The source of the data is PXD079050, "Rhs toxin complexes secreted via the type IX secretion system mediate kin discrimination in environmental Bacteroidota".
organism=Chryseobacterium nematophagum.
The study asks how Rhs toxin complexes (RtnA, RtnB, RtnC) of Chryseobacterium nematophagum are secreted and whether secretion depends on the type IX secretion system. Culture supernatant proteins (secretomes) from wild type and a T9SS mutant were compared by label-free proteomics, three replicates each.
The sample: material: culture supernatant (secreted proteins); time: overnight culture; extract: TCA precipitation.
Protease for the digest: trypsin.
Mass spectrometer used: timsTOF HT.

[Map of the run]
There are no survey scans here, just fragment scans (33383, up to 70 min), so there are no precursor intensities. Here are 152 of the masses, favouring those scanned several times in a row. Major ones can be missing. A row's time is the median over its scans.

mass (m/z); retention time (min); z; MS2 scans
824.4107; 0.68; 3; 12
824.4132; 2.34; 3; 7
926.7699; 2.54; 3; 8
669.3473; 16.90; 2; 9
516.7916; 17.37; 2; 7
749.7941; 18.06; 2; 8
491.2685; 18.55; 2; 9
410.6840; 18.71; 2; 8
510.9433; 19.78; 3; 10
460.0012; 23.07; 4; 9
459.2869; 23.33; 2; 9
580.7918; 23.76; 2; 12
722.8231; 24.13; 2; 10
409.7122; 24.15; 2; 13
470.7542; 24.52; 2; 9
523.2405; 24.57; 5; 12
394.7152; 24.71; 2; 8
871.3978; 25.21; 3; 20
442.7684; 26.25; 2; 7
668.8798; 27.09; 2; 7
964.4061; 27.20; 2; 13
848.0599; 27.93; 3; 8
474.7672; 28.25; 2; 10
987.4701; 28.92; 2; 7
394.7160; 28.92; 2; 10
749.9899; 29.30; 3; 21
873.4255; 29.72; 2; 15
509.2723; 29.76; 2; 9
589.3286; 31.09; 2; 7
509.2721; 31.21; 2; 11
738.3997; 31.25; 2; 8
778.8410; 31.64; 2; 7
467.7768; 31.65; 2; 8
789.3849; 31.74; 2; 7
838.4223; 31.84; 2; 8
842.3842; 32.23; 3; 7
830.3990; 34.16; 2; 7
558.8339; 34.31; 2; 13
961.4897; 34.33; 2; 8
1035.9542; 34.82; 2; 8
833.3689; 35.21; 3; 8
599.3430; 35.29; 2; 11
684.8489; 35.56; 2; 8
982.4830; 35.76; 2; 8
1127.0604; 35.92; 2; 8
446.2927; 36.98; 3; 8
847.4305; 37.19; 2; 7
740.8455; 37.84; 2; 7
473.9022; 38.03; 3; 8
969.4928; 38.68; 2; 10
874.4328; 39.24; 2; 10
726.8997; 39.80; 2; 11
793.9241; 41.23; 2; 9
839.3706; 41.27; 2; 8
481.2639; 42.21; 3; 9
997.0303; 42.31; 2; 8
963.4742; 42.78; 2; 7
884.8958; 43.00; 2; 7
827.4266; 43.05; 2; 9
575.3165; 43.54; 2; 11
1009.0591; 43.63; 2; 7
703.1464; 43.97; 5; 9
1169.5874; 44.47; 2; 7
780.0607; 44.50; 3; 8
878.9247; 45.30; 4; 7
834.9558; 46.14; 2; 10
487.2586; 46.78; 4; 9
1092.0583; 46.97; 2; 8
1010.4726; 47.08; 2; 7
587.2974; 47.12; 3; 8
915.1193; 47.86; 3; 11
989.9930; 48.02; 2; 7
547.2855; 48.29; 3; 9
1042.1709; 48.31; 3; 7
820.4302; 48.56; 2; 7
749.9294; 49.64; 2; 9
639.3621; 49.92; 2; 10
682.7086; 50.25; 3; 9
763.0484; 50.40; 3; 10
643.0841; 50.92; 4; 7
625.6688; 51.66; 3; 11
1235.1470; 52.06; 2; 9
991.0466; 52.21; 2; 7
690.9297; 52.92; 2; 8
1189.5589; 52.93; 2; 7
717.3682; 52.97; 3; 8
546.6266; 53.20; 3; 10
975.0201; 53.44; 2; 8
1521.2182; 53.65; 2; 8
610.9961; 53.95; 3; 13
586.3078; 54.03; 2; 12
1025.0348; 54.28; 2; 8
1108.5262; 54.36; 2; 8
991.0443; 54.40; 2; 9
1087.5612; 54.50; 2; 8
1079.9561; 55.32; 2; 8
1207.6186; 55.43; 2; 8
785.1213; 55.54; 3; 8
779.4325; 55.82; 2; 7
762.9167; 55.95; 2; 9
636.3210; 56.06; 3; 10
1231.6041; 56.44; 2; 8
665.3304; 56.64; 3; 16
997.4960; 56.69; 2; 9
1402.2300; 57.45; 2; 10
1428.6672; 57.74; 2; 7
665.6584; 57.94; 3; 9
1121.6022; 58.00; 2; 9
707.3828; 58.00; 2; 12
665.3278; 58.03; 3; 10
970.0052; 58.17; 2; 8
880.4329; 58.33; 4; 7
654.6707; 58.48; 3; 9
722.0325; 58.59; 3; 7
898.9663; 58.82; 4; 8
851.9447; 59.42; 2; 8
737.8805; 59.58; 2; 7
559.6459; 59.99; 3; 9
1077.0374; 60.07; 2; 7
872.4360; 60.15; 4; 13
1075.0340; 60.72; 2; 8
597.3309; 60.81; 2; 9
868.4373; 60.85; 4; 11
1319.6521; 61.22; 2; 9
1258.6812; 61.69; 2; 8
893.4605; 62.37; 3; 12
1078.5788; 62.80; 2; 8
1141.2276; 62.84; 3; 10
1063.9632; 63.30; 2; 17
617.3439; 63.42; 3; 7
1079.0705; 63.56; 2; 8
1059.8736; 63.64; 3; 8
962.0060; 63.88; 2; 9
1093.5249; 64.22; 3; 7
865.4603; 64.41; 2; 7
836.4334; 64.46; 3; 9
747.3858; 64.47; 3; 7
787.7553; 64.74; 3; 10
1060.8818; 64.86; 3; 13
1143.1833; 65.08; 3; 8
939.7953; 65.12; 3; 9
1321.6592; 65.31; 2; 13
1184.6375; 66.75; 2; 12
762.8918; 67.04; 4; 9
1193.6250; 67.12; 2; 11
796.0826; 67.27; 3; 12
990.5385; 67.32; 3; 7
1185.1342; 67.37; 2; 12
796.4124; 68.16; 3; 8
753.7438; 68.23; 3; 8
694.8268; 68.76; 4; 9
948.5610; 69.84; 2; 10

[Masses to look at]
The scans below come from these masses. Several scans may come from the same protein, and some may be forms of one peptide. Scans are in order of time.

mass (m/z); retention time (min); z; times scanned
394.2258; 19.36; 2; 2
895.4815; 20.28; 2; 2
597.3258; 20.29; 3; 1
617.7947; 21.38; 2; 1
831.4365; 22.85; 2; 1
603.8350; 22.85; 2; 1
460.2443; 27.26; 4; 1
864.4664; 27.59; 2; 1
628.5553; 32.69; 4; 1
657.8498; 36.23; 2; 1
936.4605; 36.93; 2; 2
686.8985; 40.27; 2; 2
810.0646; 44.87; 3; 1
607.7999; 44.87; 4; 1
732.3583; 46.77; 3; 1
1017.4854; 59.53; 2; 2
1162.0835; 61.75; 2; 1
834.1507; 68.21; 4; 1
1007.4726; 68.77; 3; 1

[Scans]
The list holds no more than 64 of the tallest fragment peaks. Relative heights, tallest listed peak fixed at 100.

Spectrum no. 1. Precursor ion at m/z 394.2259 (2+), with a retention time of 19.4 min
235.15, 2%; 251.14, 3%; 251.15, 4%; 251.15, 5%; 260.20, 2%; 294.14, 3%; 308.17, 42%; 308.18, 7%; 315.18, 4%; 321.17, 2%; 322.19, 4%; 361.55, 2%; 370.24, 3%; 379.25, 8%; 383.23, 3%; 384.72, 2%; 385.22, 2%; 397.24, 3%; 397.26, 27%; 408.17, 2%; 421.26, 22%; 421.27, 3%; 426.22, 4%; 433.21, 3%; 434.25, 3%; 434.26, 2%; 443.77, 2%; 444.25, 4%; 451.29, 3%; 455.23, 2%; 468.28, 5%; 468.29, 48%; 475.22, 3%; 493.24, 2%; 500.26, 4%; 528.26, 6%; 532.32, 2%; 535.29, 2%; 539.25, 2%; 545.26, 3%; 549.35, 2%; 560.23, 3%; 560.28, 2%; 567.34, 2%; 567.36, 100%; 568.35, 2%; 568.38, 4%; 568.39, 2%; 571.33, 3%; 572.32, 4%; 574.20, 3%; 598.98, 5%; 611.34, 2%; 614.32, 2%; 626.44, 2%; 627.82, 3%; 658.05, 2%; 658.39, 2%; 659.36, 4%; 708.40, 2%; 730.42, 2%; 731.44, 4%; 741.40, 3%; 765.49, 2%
Call: GYVAHLK
Est. probability: 0.99
Other candidates: none found
Protein: Deoxyhypusine synthase (D1632_16825, A0A3M7L6Z5)
Peak assignments: 260.20 is y_2; 322.19 is internal AHL; 379.25 is y_3-H2O; 385.22 is parent-H2O 2+; 397.26 is y_3; 421.26 is internal VAHL; 468.29 is y_4; 500.26 is a_5; 528.26 is b_5; 567.36 is y_5; 730.42 is y_6

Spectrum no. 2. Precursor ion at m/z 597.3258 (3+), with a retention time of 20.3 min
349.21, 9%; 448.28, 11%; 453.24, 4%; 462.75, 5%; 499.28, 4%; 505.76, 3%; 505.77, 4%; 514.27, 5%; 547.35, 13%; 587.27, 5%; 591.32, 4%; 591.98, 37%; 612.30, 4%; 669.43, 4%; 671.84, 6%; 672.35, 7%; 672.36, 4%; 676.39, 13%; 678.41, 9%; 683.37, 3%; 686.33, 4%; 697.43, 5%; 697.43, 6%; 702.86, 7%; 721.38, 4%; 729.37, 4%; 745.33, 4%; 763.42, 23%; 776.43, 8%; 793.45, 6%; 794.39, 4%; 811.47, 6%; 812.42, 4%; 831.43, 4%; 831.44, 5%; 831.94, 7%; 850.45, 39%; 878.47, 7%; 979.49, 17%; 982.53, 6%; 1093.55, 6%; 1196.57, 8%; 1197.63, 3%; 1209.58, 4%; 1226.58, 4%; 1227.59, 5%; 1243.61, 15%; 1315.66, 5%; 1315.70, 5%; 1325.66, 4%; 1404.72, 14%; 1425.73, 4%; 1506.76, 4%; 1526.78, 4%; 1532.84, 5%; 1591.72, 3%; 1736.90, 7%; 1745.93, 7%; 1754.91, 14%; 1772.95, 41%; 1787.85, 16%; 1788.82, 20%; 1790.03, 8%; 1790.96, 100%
Call: KEKPLTNESSEVVTTK
Est. probability: 0.99
Other candidates: none found
Protein: YceI family protein (D1632_15250, A0A3M7L848)
Peak assignments: 349.21 is y_3; 448.28 is y_4; 505.76 is b_9-NH3 2+; 514.27 is b_9 2+; 547.35 is y_5; 591.32 is parent-H2O 3+; 669.43 is a_6; 671.84 is b_12 2+; 672.35 is b_12 2+ 13C; 676.39 is y_6; 697.43 is b_6; 702.86 is y_13 2+; 721.38 is b_13 2+; 763.42 is y_7; 793.45 is b_7-H2O; 811.47 is b_7; 831.43 is y_15 2+; 831.94 is y_15 2+ 13C; 850.45 is y_8; 979.49 is y_9; 1093.55 is y_10; 1226.58 is b_11-NH3; 1243.61 is b_11; 1325.66 is b_12-NH3; 1404.72 is y_13; 1532.84 is y_14

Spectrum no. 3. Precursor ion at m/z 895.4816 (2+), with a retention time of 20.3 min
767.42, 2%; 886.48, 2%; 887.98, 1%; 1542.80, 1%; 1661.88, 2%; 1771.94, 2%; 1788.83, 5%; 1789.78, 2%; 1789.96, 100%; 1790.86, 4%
Call: KEKPLTNESSEVVTTK
Est. probability: 0.60
Other candidates: none found
Protein: YceI family protein (D1632_15250, A0A3M7L848), if the peptide is right
Peak assignments: 886.48 is parent-H2O 2+; 1542.80 is b_14; 1661.88 is y_15; 1789.96 is parent

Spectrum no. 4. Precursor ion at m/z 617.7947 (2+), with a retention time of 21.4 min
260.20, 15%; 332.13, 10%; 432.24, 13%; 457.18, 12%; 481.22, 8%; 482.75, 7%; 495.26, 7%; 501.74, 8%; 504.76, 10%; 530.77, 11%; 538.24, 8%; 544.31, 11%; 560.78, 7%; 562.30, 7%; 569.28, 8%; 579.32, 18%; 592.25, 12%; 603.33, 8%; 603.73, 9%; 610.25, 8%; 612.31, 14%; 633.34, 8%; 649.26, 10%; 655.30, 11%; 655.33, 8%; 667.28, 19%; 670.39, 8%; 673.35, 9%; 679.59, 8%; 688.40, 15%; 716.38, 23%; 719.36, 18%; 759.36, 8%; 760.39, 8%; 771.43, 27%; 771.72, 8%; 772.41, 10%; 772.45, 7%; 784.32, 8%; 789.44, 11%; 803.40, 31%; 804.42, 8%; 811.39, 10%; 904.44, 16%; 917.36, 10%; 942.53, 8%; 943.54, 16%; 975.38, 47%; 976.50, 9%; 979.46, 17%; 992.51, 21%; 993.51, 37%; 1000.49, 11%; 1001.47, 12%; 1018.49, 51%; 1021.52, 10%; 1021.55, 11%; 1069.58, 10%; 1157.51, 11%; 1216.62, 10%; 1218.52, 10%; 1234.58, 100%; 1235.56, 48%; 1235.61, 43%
Call: SENTSHFGDIK
Est. probability: 0.99
Other candidates: none found
Protein: YceI family protein (D1632_15250, A0A3M7L848)
Peak assignments: 260.20 is y_2; 432.24 is y_4; 579.32 is y_5; 716.38 is y_6; 803.40 is y_7; 904.44 is y_8; 975.38 is b_9; 1000.49 is y_9-H2O; 1001.47 is y_9-NH3; 1018.49 is y_9

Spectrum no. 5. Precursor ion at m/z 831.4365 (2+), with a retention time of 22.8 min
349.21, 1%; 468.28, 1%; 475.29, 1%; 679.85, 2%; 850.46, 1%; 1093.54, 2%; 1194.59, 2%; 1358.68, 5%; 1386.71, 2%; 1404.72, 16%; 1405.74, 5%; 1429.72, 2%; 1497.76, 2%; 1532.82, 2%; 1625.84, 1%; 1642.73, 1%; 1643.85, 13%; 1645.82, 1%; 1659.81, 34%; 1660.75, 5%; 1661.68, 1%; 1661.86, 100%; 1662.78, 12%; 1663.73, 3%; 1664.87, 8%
Against scan 2, the neutral mass is about 128.10 Da lighter. The peaks in common include that scan's y_3, y_8, y_10, y_13 and y_14.
Call: EKPLTNESSEVVTTK
Est. probability: 0.90
Other candidates: none found
Protein: YceI family protein (D1632_15250, A0A3M7L848)
Peak assignments: 349.21 is y_3; 468.28 is b_4; 850.46 is y_8; 1093.54 is y_10; 1194.59 is y_11; 1386.71 is y_13-H2O; 1404.72 is y_13; 1405.74 is y_13 13C; 1497.76 is b_14-H2O; 1532.82 is y_14; 1661.86 is parent

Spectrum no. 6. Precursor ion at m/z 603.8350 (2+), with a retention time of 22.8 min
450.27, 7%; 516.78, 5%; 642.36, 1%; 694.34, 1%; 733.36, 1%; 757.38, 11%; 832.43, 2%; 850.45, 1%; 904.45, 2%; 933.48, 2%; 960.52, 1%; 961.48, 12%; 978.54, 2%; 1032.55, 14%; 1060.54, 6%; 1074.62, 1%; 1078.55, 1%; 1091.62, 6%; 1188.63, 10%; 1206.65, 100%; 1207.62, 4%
Call: DIKREDFGVK
Est. probability: 0.99
Other candidates: none found
Protein: YceI family protein (D1632_15250, A0A3M7L848)
Peak assignments: 450.27 is y_4; 642.36 is b_5; 694.34 is y_6; 757.38 is b_6; 832.43 is y_7-H2O; 850.45 is y_7; 904.45 is b_7; 933.48 is a_8; 960.52 is y_8-H2O; 961.48 is b_8; 978.54 is y_8; 1032.55 is a_9; 1060.54 is b_9; 1091.62 is y_9; 1206.65 is parent

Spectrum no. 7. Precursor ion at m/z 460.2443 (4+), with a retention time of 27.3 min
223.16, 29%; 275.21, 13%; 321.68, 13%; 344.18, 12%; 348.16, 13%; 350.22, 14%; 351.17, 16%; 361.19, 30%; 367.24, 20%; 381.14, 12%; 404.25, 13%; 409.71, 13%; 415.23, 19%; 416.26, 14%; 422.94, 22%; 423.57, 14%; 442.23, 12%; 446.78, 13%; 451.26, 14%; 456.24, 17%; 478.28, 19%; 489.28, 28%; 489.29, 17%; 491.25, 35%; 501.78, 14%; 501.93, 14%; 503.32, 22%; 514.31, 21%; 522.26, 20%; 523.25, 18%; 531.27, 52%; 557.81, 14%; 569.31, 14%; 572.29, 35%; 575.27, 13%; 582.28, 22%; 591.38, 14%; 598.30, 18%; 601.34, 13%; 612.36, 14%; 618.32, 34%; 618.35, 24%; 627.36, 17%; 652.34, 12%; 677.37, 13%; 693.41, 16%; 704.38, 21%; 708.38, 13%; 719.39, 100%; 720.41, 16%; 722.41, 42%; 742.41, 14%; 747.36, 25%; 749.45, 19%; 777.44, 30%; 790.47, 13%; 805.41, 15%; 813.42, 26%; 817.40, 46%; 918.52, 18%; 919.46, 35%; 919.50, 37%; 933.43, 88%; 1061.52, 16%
Call: HIVQIWKDAEEKGER
Est. probability: 0.99
Other candidates: none found
Protein: Deoxyhypusine synthase (D1632_16825, A0A3M7L6Z5)
Peak assignments: 350.22 is b_3; 361.19 is y_3; 409.71 is y_7 2+; 478.28 is b_4; 489.28 is y_4; 501.78 is b_8-H2O 2+; 522.26 is y_9-H2O 2+; 531.27 is y_9 2+; 618.32 is y_5; 747.36 is y_6; 749.45 is a_6; 777.44 is b_6; 933.43 is y_8; 1061.52 is y_9

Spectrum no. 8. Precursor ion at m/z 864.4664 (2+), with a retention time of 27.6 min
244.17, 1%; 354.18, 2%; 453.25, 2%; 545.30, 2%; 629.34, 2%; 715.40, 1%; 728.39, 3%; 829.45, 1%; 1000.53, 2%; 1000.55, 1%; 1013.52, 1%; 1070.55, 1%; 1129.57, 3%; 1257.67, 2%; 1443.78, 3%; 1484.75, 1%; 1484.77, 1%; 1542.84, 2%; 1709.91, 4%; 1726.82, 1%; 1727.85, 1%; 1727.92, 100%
Call: ANVSVKEGEVGIATEPK
Est. probability: 0.99
Other candidates: none found
Protein: YceI family protein (D1632_15250, A0A3M7L848)
Peak assignments: 244.17 is y_2; 354.18 is b_4-H2O; 453.25 is b_5-H2O; 545.30 is y_5; 629.34 is y_12 2+; 715.40 is y_7; 728.39 is b_7; 1000.53 is y_10; 1013.52 is b_10; 1070.55 is b_11; 1129.57 is y_11; 1257.67 is y_12; 1443.78 is y_14; 1484.75 is b_15; 1542.84 is y_15; 1727.92 is parent

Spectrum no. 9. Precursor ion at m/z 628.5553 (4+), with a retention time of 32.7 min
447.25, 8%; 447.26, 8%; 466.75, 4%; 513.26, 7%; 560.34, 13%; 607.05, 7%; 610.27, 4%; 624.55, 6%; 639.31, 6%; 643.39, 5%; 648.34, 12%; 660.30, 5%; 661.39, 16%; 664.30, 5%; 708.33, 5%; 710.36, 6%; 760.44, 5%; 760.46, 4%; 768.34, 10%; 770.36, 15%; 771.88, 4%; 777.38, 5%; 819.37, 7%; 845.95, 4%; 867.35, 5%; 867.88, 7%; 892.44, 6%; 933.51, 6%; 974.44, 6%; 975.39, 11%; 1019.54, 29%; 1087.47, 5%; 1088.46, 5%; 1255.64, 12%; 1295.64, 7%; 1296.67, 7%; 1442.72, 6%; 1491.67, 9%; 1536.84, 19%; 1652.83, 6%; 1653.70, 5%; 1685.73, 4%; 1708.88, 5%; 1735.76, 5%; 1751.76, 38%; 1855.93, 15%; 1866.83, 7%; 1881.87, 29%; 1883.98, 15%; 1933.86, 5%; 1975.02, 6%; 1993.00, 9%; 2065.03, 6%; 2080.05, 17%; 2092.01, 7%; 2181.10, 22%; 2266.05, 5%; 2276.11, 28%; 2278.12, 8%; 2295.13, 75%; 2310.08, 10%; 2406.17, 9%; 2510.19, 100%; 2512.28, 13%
Compared with scan 4, this peptide measures about 1276.62 Da heavier. Shared peaks include that scan's b_9. Moved by the same mass: that scan's y_2 to 1536.84 (y_14 here), y_4 to 1708.88 (y_16 here), y_5 to 1855.93 (y_17 here), y_6 to 1993.00 (y_18 here), y_7 to 2080.05 (y_19 here).
Call: SENTSHFGDIKFESGDVTIKDGK
Est. probability: 0.99
Other candidates: none found
Protein: YceI family protein (D1632_15250, A0A3M7L848)
Peak assignments: 447.26 is y_4; 466.75 is y_9 2+; 560.34 is y_5; 643.39 is y_6-H2O; 648.34 is y_12 2+; 661.39 is y_6; 760.46 is y_7; 845.95 is y_16-H2O 2+; 867.88 is b_16-NH3 2+; 975.39 is b_9; 1019.54 is y_10; 1088.46 is b_10; 1295.64 is y_12; 1536.84 is y_14; 1708.88 is y_16; 1751.76 is b_16; 1855.93 is y_17; 1933.86 is b_18-H2O; 1975.02 is y_18-H2O; 1993.00 is y_18; 2080.05 is y_19; 2181.10 is y_20; 2278.12 is y_21-NH3; 2295.13 is y_21; 2406.17 is y_22-H2O

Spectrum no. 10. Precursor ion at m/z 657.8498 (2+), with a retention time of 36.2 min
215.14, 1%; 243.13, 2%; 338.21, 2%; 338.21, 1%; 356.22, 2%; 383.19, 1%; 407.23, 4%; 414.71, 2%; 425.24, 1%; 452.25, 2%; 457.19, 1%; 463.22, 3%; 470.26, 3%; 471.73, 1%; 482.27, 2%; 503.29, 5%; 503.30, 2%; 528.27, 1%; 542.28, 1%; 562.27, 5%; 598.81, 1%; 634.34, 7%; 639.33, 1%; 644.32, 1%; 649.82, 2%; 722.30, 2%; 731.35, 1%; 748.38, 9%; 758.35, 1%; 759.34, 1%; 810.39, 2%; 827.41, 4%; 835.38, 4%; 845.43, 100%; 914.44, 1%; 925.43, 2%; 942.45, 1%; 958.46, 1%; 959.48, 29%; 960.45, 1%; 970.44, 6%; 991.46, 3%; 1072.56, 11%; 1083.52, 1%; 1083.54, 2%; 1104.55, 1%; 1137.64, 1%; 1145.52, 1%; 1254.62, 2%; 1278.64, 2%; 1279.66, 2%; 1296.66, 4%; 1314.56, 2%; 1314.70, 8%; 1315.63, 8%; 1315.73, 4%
Call: EILNPNMSQLR
Est. probability: 0.99
Other candidates: none found
Protein: DUF4835 family protein (D1632_01270, A0A3M7LD17)
Peak assignments: 215.14 is a_2; 243.13 is b_2; 338.21 is b_3-H2O; 356.22 is b_3; 414.71 is y_7-NH3 2+; 452.25 is b_4-H2O; 457.19 is internal NPNM; 470.26 is b_4; 471.73 is y_8-NH3 2+; 503.29 is y_4; 528.27 is y_9-NH3 2+; 634.34 is y_5; 731.35 is y_6-NH3; 748.38 is y_6; 845.43 is y_7; 942.45 is y_8-NH3; 959.48 is y_8; 1072.56 is y_9

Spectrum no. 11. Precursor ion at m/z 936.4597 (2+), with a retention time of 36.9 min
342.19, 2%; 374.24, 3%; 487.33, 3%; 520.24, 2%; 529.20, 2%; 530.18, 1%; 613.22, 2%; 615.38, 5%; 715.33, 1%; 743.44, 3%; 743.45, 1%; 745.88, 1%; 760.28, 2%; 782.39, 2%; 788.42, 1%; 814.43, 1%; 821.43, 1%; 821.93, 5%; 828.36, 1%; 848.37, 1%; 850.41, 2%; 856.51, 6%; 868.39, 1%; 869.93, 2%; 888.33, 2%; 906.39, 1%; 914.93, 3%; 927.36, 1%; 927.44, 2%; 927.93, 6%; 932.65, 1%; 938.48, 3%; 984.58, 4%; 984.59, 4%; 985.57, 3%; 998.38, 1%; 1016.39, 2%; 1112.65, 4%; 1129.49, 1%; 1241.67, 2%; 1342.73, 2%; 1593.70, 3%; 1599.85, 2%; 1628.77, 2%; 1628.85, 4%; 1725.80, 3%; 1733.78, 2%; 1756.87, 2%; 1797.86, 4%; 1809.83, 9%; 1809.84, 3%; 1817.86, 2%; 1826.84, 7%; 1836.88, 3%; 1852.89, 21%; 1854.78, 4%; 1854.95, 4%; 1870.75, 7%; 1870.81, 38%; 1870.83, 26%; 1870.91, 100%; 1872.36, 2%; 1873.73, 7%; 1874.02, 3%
Call: unknown

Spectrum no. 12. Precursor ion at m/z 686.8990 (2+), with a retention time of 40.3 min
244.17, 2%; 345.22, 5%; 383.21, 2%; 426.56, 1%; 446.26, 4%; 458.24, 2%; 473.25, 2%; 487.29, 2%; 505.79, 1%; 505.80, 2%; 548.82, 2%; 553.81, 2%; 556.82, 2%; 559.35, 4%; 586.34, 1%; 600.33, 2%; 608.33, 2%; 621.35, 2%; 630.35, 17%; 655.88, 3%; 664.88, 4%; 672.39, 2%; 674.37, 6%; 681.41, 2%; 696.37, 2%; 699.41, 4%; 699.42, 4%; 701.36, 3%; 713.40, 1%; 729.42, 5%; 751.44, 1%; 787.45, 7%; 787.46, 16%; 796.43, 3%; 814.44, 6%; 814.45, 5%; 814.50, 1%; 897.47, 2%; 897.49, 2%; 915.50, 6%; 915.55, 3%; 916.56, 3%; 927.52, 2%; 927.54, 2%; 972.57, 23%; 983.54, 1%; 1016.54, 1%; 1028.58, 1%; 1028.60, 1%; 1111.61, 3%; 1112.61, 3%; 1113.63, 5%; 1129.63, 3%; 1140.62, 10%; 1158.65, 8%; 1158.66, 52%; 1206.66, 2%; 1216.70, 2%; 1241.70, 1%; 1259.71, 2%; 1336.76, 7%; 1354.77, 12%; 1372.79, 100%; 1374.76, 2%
Call: ITWGKLDITTPK
Est. probability: 0.99
Other candidates: none found
Protein: Deoxyhypusine synthase (D1632_16825, A0A3M7L6Z5)
Peak assignments: 244.17 is y_2; 345.22 is y_3; 383.21 is b_3-H2O; 446.26 is y_4; 458.24 is b_4; 473.25 is internal TWGK; 505.79 is b_9-H2O 2+; 559.35 is y_5; 586.34 is b_5; 621.35 is y_11-H2O 2+; 630.35 is y_11 2+; 674.37 is y_6; 681.41 is b_6-H2O; 699.42 is b_6; 787.46 is y_7; 796.43 is b_7-H2O; 814.44 is b_7; 915.55 is y_8; 916.56 is y_8 13C; 927.52 is b_8; 972.57 is y_9; 1028.58 is b_9; 1111.61 is b_10-H2O; 1112.61 is b_10-NH3; 1129.63 is b_10; 1140.62 is y_10-H2O; 1158.66 is y_10; 1241.70 is y_11-H2O; 1259.71 is y_11; 1372.79 is parent

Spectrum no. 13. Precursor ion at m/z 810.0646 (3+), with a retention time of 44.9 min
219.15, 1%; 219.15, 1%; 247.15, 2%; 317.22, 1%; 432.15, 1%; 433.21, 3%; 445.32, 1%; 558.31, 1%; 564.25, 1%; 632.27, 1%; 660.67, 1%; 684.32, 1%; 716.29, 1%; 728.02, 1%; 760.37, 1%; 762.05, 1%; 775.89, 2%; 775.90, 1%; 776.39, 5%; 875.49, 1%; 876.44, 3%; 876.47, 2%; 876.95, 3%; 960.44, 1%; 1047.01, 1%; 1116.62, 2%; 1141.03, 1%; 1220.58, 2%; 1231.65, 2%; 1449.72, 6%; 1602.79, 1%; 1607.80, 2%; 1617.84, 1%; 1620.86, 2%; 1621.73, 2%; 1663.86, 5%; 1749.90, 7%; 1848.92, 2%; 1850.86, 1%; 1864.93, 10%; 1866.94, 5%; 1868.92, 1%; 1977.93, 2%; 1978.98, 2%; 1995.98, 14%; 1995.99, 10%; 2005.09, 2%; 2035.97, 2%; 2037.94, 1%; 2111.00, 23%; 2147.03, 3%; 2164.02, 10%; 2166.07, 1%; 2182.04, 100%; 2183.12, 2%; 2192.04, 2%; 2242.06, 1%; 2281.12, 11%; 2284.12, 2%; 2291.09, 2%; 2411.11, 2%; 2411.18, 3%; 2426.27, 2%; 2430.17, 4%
Call: FVADMNSLTSMDLKDDAEKLGK
Est. probability: 0.99
Other candidates: none found
Protein: YceI family protein (D1632_15250, A0A3M7L848)
Peak assignments: 219.15 is a_2; 247.15 is b_2; 317.22 is y_3; 432.15 is internal ADMN; 433.21 is b_4; 445.32 is y_4; 564.25 is b_5; 728.02 is y_20 3+; 775.89 is y_14 2+; 1047.01 is y_19-H2O 2+; 1116.62 is y_10; 1231.65 is y_11; 1449.72 is y_13; 1663.86 is y_15; 1864.93 is y_17; 1977.93 is y_18-H2O; 1978.98 is y_18-NH3; 1995.98 is y_18; 2111.00 is y_19; 2164.02 is y_20-H2O; 2182.04 is y_20; 2281.12 is y_21

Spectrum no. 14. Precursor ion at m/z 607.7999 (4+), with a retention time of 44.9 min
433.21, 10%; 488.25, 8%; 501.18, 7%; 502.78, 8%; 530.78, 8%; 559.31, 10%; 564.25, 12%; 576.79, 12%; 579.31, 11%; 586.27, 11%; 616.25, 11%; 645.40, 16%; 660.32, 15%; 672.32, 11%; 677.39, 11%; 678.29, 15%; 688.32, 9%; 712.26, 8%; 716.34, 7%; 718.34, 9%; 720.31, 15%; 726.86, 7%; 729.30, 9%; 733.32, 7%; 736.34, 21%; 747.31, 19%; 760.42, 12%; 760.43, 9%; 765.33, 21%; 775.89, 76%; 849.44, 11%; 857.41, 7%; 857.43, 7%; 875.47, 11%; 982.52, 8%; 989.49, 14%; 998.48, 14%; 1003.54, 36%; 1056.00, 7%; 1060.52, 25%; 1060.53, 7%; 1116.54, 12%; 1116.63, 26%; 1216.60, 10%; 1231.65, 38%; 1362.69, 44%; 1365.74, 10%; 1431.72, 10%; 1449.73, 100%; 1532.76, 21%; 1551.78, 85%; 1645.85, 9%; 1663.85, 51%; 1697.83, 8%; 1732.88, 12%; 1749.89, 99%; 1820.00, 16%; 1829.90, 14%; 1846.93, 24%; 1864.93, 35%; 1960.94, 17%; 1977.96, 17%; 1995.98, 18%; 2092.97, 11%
The same neutral mass as scan 13, in a different charge state and at about the same time. Shared peaks include scan 13's b_5, y_10, y_11, y_13, y_14 2+, y_15, y_17 and y_18.
Call: FVADMNSLTSMDLKDDAEKLGK
Est. probability: 0.99
Other candidates: none found
Protein: YceI family protein (D1632_15250, A0A3M7L848)
Peak assignments: 433.21 is b_4; 488.25 is internal MDLK; 564.25 is b_5; 645.40 is y_6; 678.29 is b_6; 747.31 is b_7-H2O; 760.42 is y_7; 765.33 is b_7; 775.89 is y_14 2+; 857.43 is y_8-H2O; 989.49 is y_18-H2O 2+; 998.48 is y_18 2+; 1003.54 is y_9; 1056.00 is y_19 2+; 1116.63 is y_10; 1231.65 is y_11; 1362.69 is y_12; 1431.72 is y_13-H2O; 1449.73 is y_13; 1532.76 is y_14-H2O; 1645.85 is y_15-H2O; 1663.85 is y_15; 1732.88 is y_16-H2O; 1846.93 is y_17-H2O; 1864.93 is y_17; 1977.96 is y_18-H2O; 1995.98 is y_18; 2092.97 is y_19-H2O

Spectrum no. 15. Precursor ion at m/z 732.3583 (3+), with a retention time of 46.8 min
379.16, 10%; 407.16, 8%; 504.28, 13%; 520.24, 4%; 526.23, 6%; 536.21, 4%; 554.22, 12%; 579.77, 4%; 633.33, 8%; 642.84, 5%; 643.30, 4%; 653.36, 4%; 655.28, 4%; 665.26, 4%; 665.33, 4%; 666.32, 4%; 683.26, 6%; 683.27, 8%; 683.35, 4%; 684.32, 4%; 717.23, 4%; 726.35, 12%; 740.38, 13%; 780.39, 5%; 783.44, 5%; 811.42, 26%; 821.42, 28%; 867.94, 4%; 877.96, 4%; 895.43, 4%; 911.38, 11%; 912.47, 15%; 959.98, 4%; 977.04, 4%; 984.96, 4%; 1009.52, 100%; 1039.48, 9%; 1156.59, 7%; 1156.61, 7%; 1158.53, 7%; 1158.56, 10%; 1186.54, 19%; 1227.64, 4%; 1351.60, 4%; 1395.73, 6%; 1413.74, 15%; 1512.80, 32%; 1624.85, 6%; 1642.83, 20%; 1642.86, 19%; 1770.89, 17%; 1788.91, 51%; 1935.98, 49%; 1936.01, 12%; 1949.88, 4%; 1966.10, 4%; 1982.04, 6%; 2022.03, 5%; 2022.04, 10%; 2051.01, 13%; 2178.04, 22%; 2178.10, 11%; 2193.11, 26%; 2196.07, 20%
Call: SGDFFEVEKFPTASYEITK
Est. probability: 0.99
Other candidates: none found
Protein: YceI family protein (D1632_15250, A0A3M7L848)
Peak assignments: 379.16 is a_4; 407.16 is b_4; 520.24 is b_9 2+; 526.23 is a_5; 536.21 is b_5-H2O; 554.22 is b_5; 642.84 is y_11 2+; 653.36 is y_5; 655.28 is a_6; 665.26 is b_6-H2O; 683.26 is b_6; 684.32 is b_12-NH3 2+; 726.35 is parent-H2O 3+; 740.38 is y_6; 811.42 is y_7; 821.42 is y_14 2+; 895.43 is y_8-NH3; 911.38 is b_8; 912.47 is y_8; 959.98 is y_16-NH3 2+; 1009.52 is y_9; 1039.48 is b_9; 1156.59 is y_10; 1186.54 is b_10; 1395.73 is y_12-H2O; 1413.74 is y_12; 1512.80 is y_13; 1770.89 is y_15-H2O; 1788.91 is y_15; 1935.98 is y_16; 2051.01 is y_17

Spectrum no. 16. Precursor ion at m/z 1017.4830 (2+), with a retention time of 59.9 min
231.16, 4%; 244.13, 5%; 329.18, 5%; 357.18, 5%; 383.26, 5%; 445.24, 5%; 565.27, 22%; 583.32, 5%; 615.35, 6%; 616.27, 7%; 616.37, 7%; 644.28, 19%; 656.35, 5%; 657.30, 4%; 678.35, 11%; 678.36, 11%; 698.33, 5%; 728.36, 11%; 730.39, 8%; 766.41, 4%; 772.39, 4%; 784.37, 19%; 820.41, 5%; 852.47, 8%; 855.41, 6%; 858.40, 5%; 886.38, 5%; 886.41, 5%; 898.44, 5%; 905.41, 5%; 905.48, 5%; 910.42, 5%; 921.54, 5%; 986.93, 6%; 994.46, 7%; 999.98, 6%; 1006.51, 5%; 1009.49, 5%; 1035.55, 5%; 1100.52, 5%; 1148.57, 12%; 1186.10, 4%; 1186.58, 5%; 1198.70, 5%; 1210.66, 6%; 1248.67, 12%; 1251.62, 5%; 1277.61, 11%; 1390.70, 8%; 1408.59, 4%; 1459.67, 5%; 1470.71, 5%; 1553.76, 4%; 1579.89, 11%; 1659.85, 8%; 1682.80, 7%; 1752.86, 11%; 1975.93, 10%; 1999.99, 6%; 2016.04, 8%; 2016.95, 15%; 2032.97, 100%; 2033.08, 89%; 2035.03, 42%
Call: FGFEYIENENLIFNER
Est. probability: 0.99
Other candidates: none found
Protein: DUF4835 family protein (D1632_01270, A0A3M7LD17)
Peak assignments: 565.27 is y_4; 616.27 is a_5; 644.28 is b_5; 678.36 is y_5; 858.40 is a_7; 886.41 is b_7; 905.48 is y_7; 1148.57 is y_9; 1277.61 is y_10; 1390.70 is y_11; 1553.76 is y_12; 1682.80 is y_13

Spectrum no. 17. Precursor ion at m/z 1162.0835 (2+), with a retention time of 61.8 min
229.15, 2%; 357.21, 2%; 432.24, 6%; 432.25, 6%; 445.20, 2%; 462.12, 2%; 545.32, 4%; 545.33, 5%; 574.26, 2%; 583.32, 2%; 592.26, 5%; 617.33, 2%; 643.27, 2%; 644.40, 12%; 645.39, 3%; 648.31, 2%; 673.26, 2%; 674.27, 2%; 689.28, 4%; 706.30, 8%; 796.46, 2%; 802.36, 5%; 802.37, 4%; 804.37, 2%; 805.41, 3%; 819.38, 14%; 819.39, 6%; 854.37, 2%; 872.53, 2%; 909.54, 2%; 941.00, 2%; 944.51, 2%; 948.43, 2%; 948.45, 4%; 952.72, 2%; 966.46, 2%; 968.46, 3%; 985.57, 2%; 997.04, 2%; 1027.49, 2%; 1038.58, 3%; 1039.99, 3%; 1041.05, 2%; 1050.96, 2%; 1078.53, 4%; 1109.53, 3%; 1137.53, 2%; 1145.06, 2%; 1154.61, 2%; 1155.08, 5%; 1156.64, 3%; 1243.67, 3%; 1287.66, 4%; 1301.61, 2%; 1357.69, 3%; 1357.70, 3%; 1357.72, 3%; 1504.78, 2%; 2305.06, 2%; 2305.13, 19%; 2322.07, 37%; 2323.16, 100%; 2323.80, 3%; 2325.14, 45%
Call: SDEIFNIFNSGNNGGIVIGDLK
Est. probability: 0.99
Other candidates: none found
Protein: DUF4835 family protein (D1632_01270, A0A3M7LD17)
Peak assignments: 357.21 is y_3-H2O; 432.24 is y_4; 445.20 is b_4; 545.33 is y_5; 574.26 is b_5-H2O; 592.26 is b_5; 644.40 is y_6; 689.28 is b_6-NH3; 706.30 is b_6; 802.36 is b_7-NH3; 819.39 is b_7; 948.45 is b_8-H2O; 966.46 is b_8; 985.57 is y_10; 1156.64 is y_12; 1243.67 is y_13; 1357.70 is y_14; 1504.78 is y_15; 2323.16 is parent

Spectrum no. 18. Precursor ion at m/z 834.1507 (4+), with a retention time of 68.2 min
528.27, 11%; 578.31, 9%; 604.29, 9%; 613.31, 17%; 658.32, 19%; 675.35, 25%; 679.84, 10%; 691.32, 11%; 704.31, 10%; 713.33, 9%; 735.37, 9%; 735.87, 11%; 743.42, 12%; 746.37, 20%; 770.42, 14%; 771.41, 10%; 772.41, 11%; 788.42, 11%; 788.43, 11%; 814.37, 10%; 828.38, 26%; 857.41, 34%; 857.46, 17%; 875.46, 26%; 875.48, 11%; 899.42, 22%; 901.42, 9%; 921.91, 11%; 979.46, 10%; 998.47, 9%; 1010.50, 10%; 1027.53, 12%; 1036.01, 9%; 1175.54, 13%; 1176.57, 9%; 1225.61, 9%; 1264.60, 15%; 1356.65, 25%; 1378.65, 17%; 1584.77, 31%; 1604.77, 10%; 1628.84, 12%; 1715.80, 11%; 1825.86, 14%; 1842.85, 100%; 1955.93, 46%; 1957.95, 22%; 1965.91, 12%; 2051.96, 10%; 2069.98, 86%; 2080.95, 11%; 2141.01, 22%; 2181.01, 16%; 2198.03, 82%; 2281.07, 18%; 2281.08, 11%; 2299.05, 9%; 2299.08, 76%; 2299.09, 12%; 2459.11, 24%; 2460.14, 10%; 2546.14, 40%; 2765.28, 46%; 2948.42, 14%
Call: QGKVDFISC[Carbamidomethyl]TGANLEEDLMNLVAHSHYER
Est. probability: 0.99
Other candidates: none found
Protein: Deoxyhypusine synthase (D1632_16825, A0A3M7L6Z5)
Peak assignments: 528.27 is b_5; 604.29 is y_4; 613.31 is y_10 2+; 658.32 is b_6-NH3; 675.35 is b_6; 691.32 is y_5; 735.37 is y_12 2+; 735.87 is y_12 2+ 13C; 746.37 is b_14 2+; 770.42 is b_7-H2O; 771.41 is b_7-NH3; 788.43 is b_7; 828.38 is y_6; 857.41 is y_14 2+; 857.46 is b_8-H2O; 875.46 is b_8; 899.42 is y_7; 998.47 is y_8; 1175.54 is b_11-H2O; 1225.61 is y_10; 1264.60 is b_12; 1356.65 is y_11; 1378.65 is b_13; 1584.77 is y_13; 1842.85 is y_15; 1955.93 is y_16; 2051.96 is y_17-H2O; 2069.98 is y_17; 2141.01 is y_18; 2181.01 is y_19-NH3; 2198.03 is y_19; 2281.07 is y_20-H2O; 2299.08 is y_20; 2459.11 is y_21; 2546.14 is y_22

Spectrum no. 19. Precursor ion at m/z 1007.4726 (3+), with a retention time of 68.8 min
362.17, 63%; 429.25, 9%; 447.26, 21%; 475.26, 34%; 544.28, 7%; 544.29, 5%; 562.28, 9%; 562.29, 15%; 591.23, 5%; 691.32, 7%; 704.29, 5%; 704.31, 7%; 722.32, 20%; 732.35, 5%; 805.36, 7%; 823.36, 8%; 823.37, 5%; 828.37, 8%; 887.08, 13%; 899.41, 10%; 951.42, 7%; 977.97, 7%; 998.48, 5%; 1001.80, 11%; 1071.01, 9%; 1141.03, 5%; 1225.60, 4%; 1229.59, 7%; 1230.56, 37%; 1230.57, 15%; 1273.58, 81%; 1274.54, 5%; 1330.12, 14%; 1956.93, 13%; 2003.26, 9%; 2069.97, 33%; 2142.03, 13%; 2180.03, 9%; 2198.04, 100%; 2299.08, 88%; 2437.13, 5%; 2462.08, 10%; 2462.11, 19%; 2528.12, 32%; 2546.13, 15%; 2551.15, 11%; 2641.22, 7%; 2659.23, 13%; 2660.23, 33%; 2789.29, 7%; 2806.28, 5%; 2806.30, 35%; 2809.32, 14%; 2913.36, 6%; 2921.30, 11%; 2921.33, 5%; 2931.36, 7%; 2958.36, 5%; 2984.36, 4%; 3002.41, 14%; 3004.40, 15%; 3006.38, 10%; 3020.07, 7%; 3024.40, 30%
Compared with scan 18, the neutral mass is about 313.18 Da lighter. Shared peaks include that scan's y_6, y_7, y_8, y_10, y_17, y_19, y_20 and y_22. Shifted by that mass: that scan's b_6 to 362.17 (b_3 here), b_7 to 475.26 (b_4 here), b_8 to 562.29 (b_5 here), b_12 to 951.42 (b_9 here).
Call: VDFISC[Carbamidomethyl]TGANLEEDLMNLVAHSHYER
Est. probability: 0.99
Other candidates: none found
Protein: Deoxyhypusine synthase (D1632_16825, A0A3M7L6Z5)
Peak assignments: 362.17 is b_3; 447.26 is a_4; 475.26 is b_4; 544.28 is b_5-H2O; 562.29 is b_5; 691.32 is y_5; 704.31 is b_6-H2O; 722.32 is b_6; 805.36 is b_7-H2O; 823.36 is b_7; 828.37 is y_6; 887.08 is y_23 3+; 899.41 is y_7; 951.42 is b_9; 998.48 is y_8; 1001.80 is parent-NH3 3+; 1071.01 is y_18 2+; 1141.03 is y_20-H2O 2+; 1225.60 is y_10; 1273.58 is y_22 2+; 1330.12 is y_23 2+; 2069.97 is y_17; 2180.03 is y_19-H2O; 2198.04 is y_19; 2299.08 is y_20; 2528.12 is y_22-H2O; 2546.13 is y_22; 2641.22 is y_23-H2O; 2659.23 is y_23; 2660.23 is y_23 13C; 2789.29 is y_24-NH3; 2806.30 is y_24; 2921.33 is y_25

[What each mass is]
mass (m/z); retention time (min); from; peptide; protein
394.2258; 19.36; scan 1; GYVAHLK; Deoxyhypusine synthase (A0A3M7L6Z5)
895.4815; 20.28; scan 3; KEKPLTNESSEVVTTK (uncertain); YceI family protein (A0A3M7L848), if the peptide is right
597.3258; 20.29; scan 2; KEKPLTNESSEVVTTK; YceI family protein (A0A3M7L848)
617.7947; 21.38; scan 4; SENTSHFGDIK; YceI family protein (A0A3M7L848)
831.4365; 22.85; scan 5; EKPLTNESSEVVTTK; YceI family protein (A0A3M7L848)
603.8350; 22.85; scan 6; DIKREDFGVK; YceI family protein (A0A3M7L848)
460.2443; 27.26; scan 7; HIVQIWKDAEEKGER; Deoxyhypusine synthase (A0A3M7L6Z5)
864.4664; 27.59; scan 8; ANVSVKEGEVGIATEPK; YceI family protein (A0A3M7L848)
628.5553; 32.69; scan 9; SENTSHFGDIKFESGDVTIKDGK; YceI family protein (A0A3M7L848)
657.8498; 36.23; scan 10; EILNPNMSQLR; DUF4835 family protein (A0A3M7LD17)
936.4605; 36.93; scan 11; not assigned; -
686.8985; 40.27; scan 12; ITWGKLDITTPK; Deoxyhypusine synthase (A0A3M7L6Z5)
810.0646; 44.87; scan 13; FVADMNSLTSMDLKDDAEKLGK; YceI family protein (A0A3M7L848)
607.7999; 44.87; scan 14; FVADMNSLTSMDLKDDAEKLGK; YceI family protein (A0A3M7L848)
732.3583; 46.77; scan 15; SGDFFEVEKFPTASYEITK; YceI family protein (A0A3M7L848)
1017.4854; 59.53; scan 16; FGFEYIENENLIFNER; DUF4835 family protein (A0A3M7LD17)
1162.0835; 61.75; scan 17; SDEIFNIFNSGNNGGIVIGDLK; DUF4835 family protein (A0A3M7LD17)
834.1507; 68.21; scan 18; QGKVDFISC[Carbamidomethyl]TGANLEEDLMNLVAHSHYER; Deoxyhypusine synthase (A0A3M7L6Z5)
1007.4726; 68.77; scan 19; VDFISC[Carbamidomethyl]TGANLEEDLMNLVAHSHYER; Deoxyhypusine synthase (A0A3M7L6Z5)

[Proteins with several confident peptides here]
- Scans 1, 7, 12, 18 and 19: 5 peptides of Deoxyhypusine synthase (D1632_16825, A0A3M7L6Z5). These scans cover residues 27-33, 61-89, 129-143 and 291-302 of its 324 residues.
- Scans 2, 4, 5, 6, 8, 9, 13, 14 and 15: 8 peptides of YceI family protein (D1632_15250, A0A3M7L848). These scans cover residues 24-39, 63-85, 91-112, 119-137 and 167-193 of its 219 residues. Scan 3 may belong here too.
- Scans 10, 16 and 17: 3 peptides of DUF4835 family protein (D1632_01270, A0A3M7LD17). These scans cover residues 113-128, 197-207 and 261-282 of its 300 residues.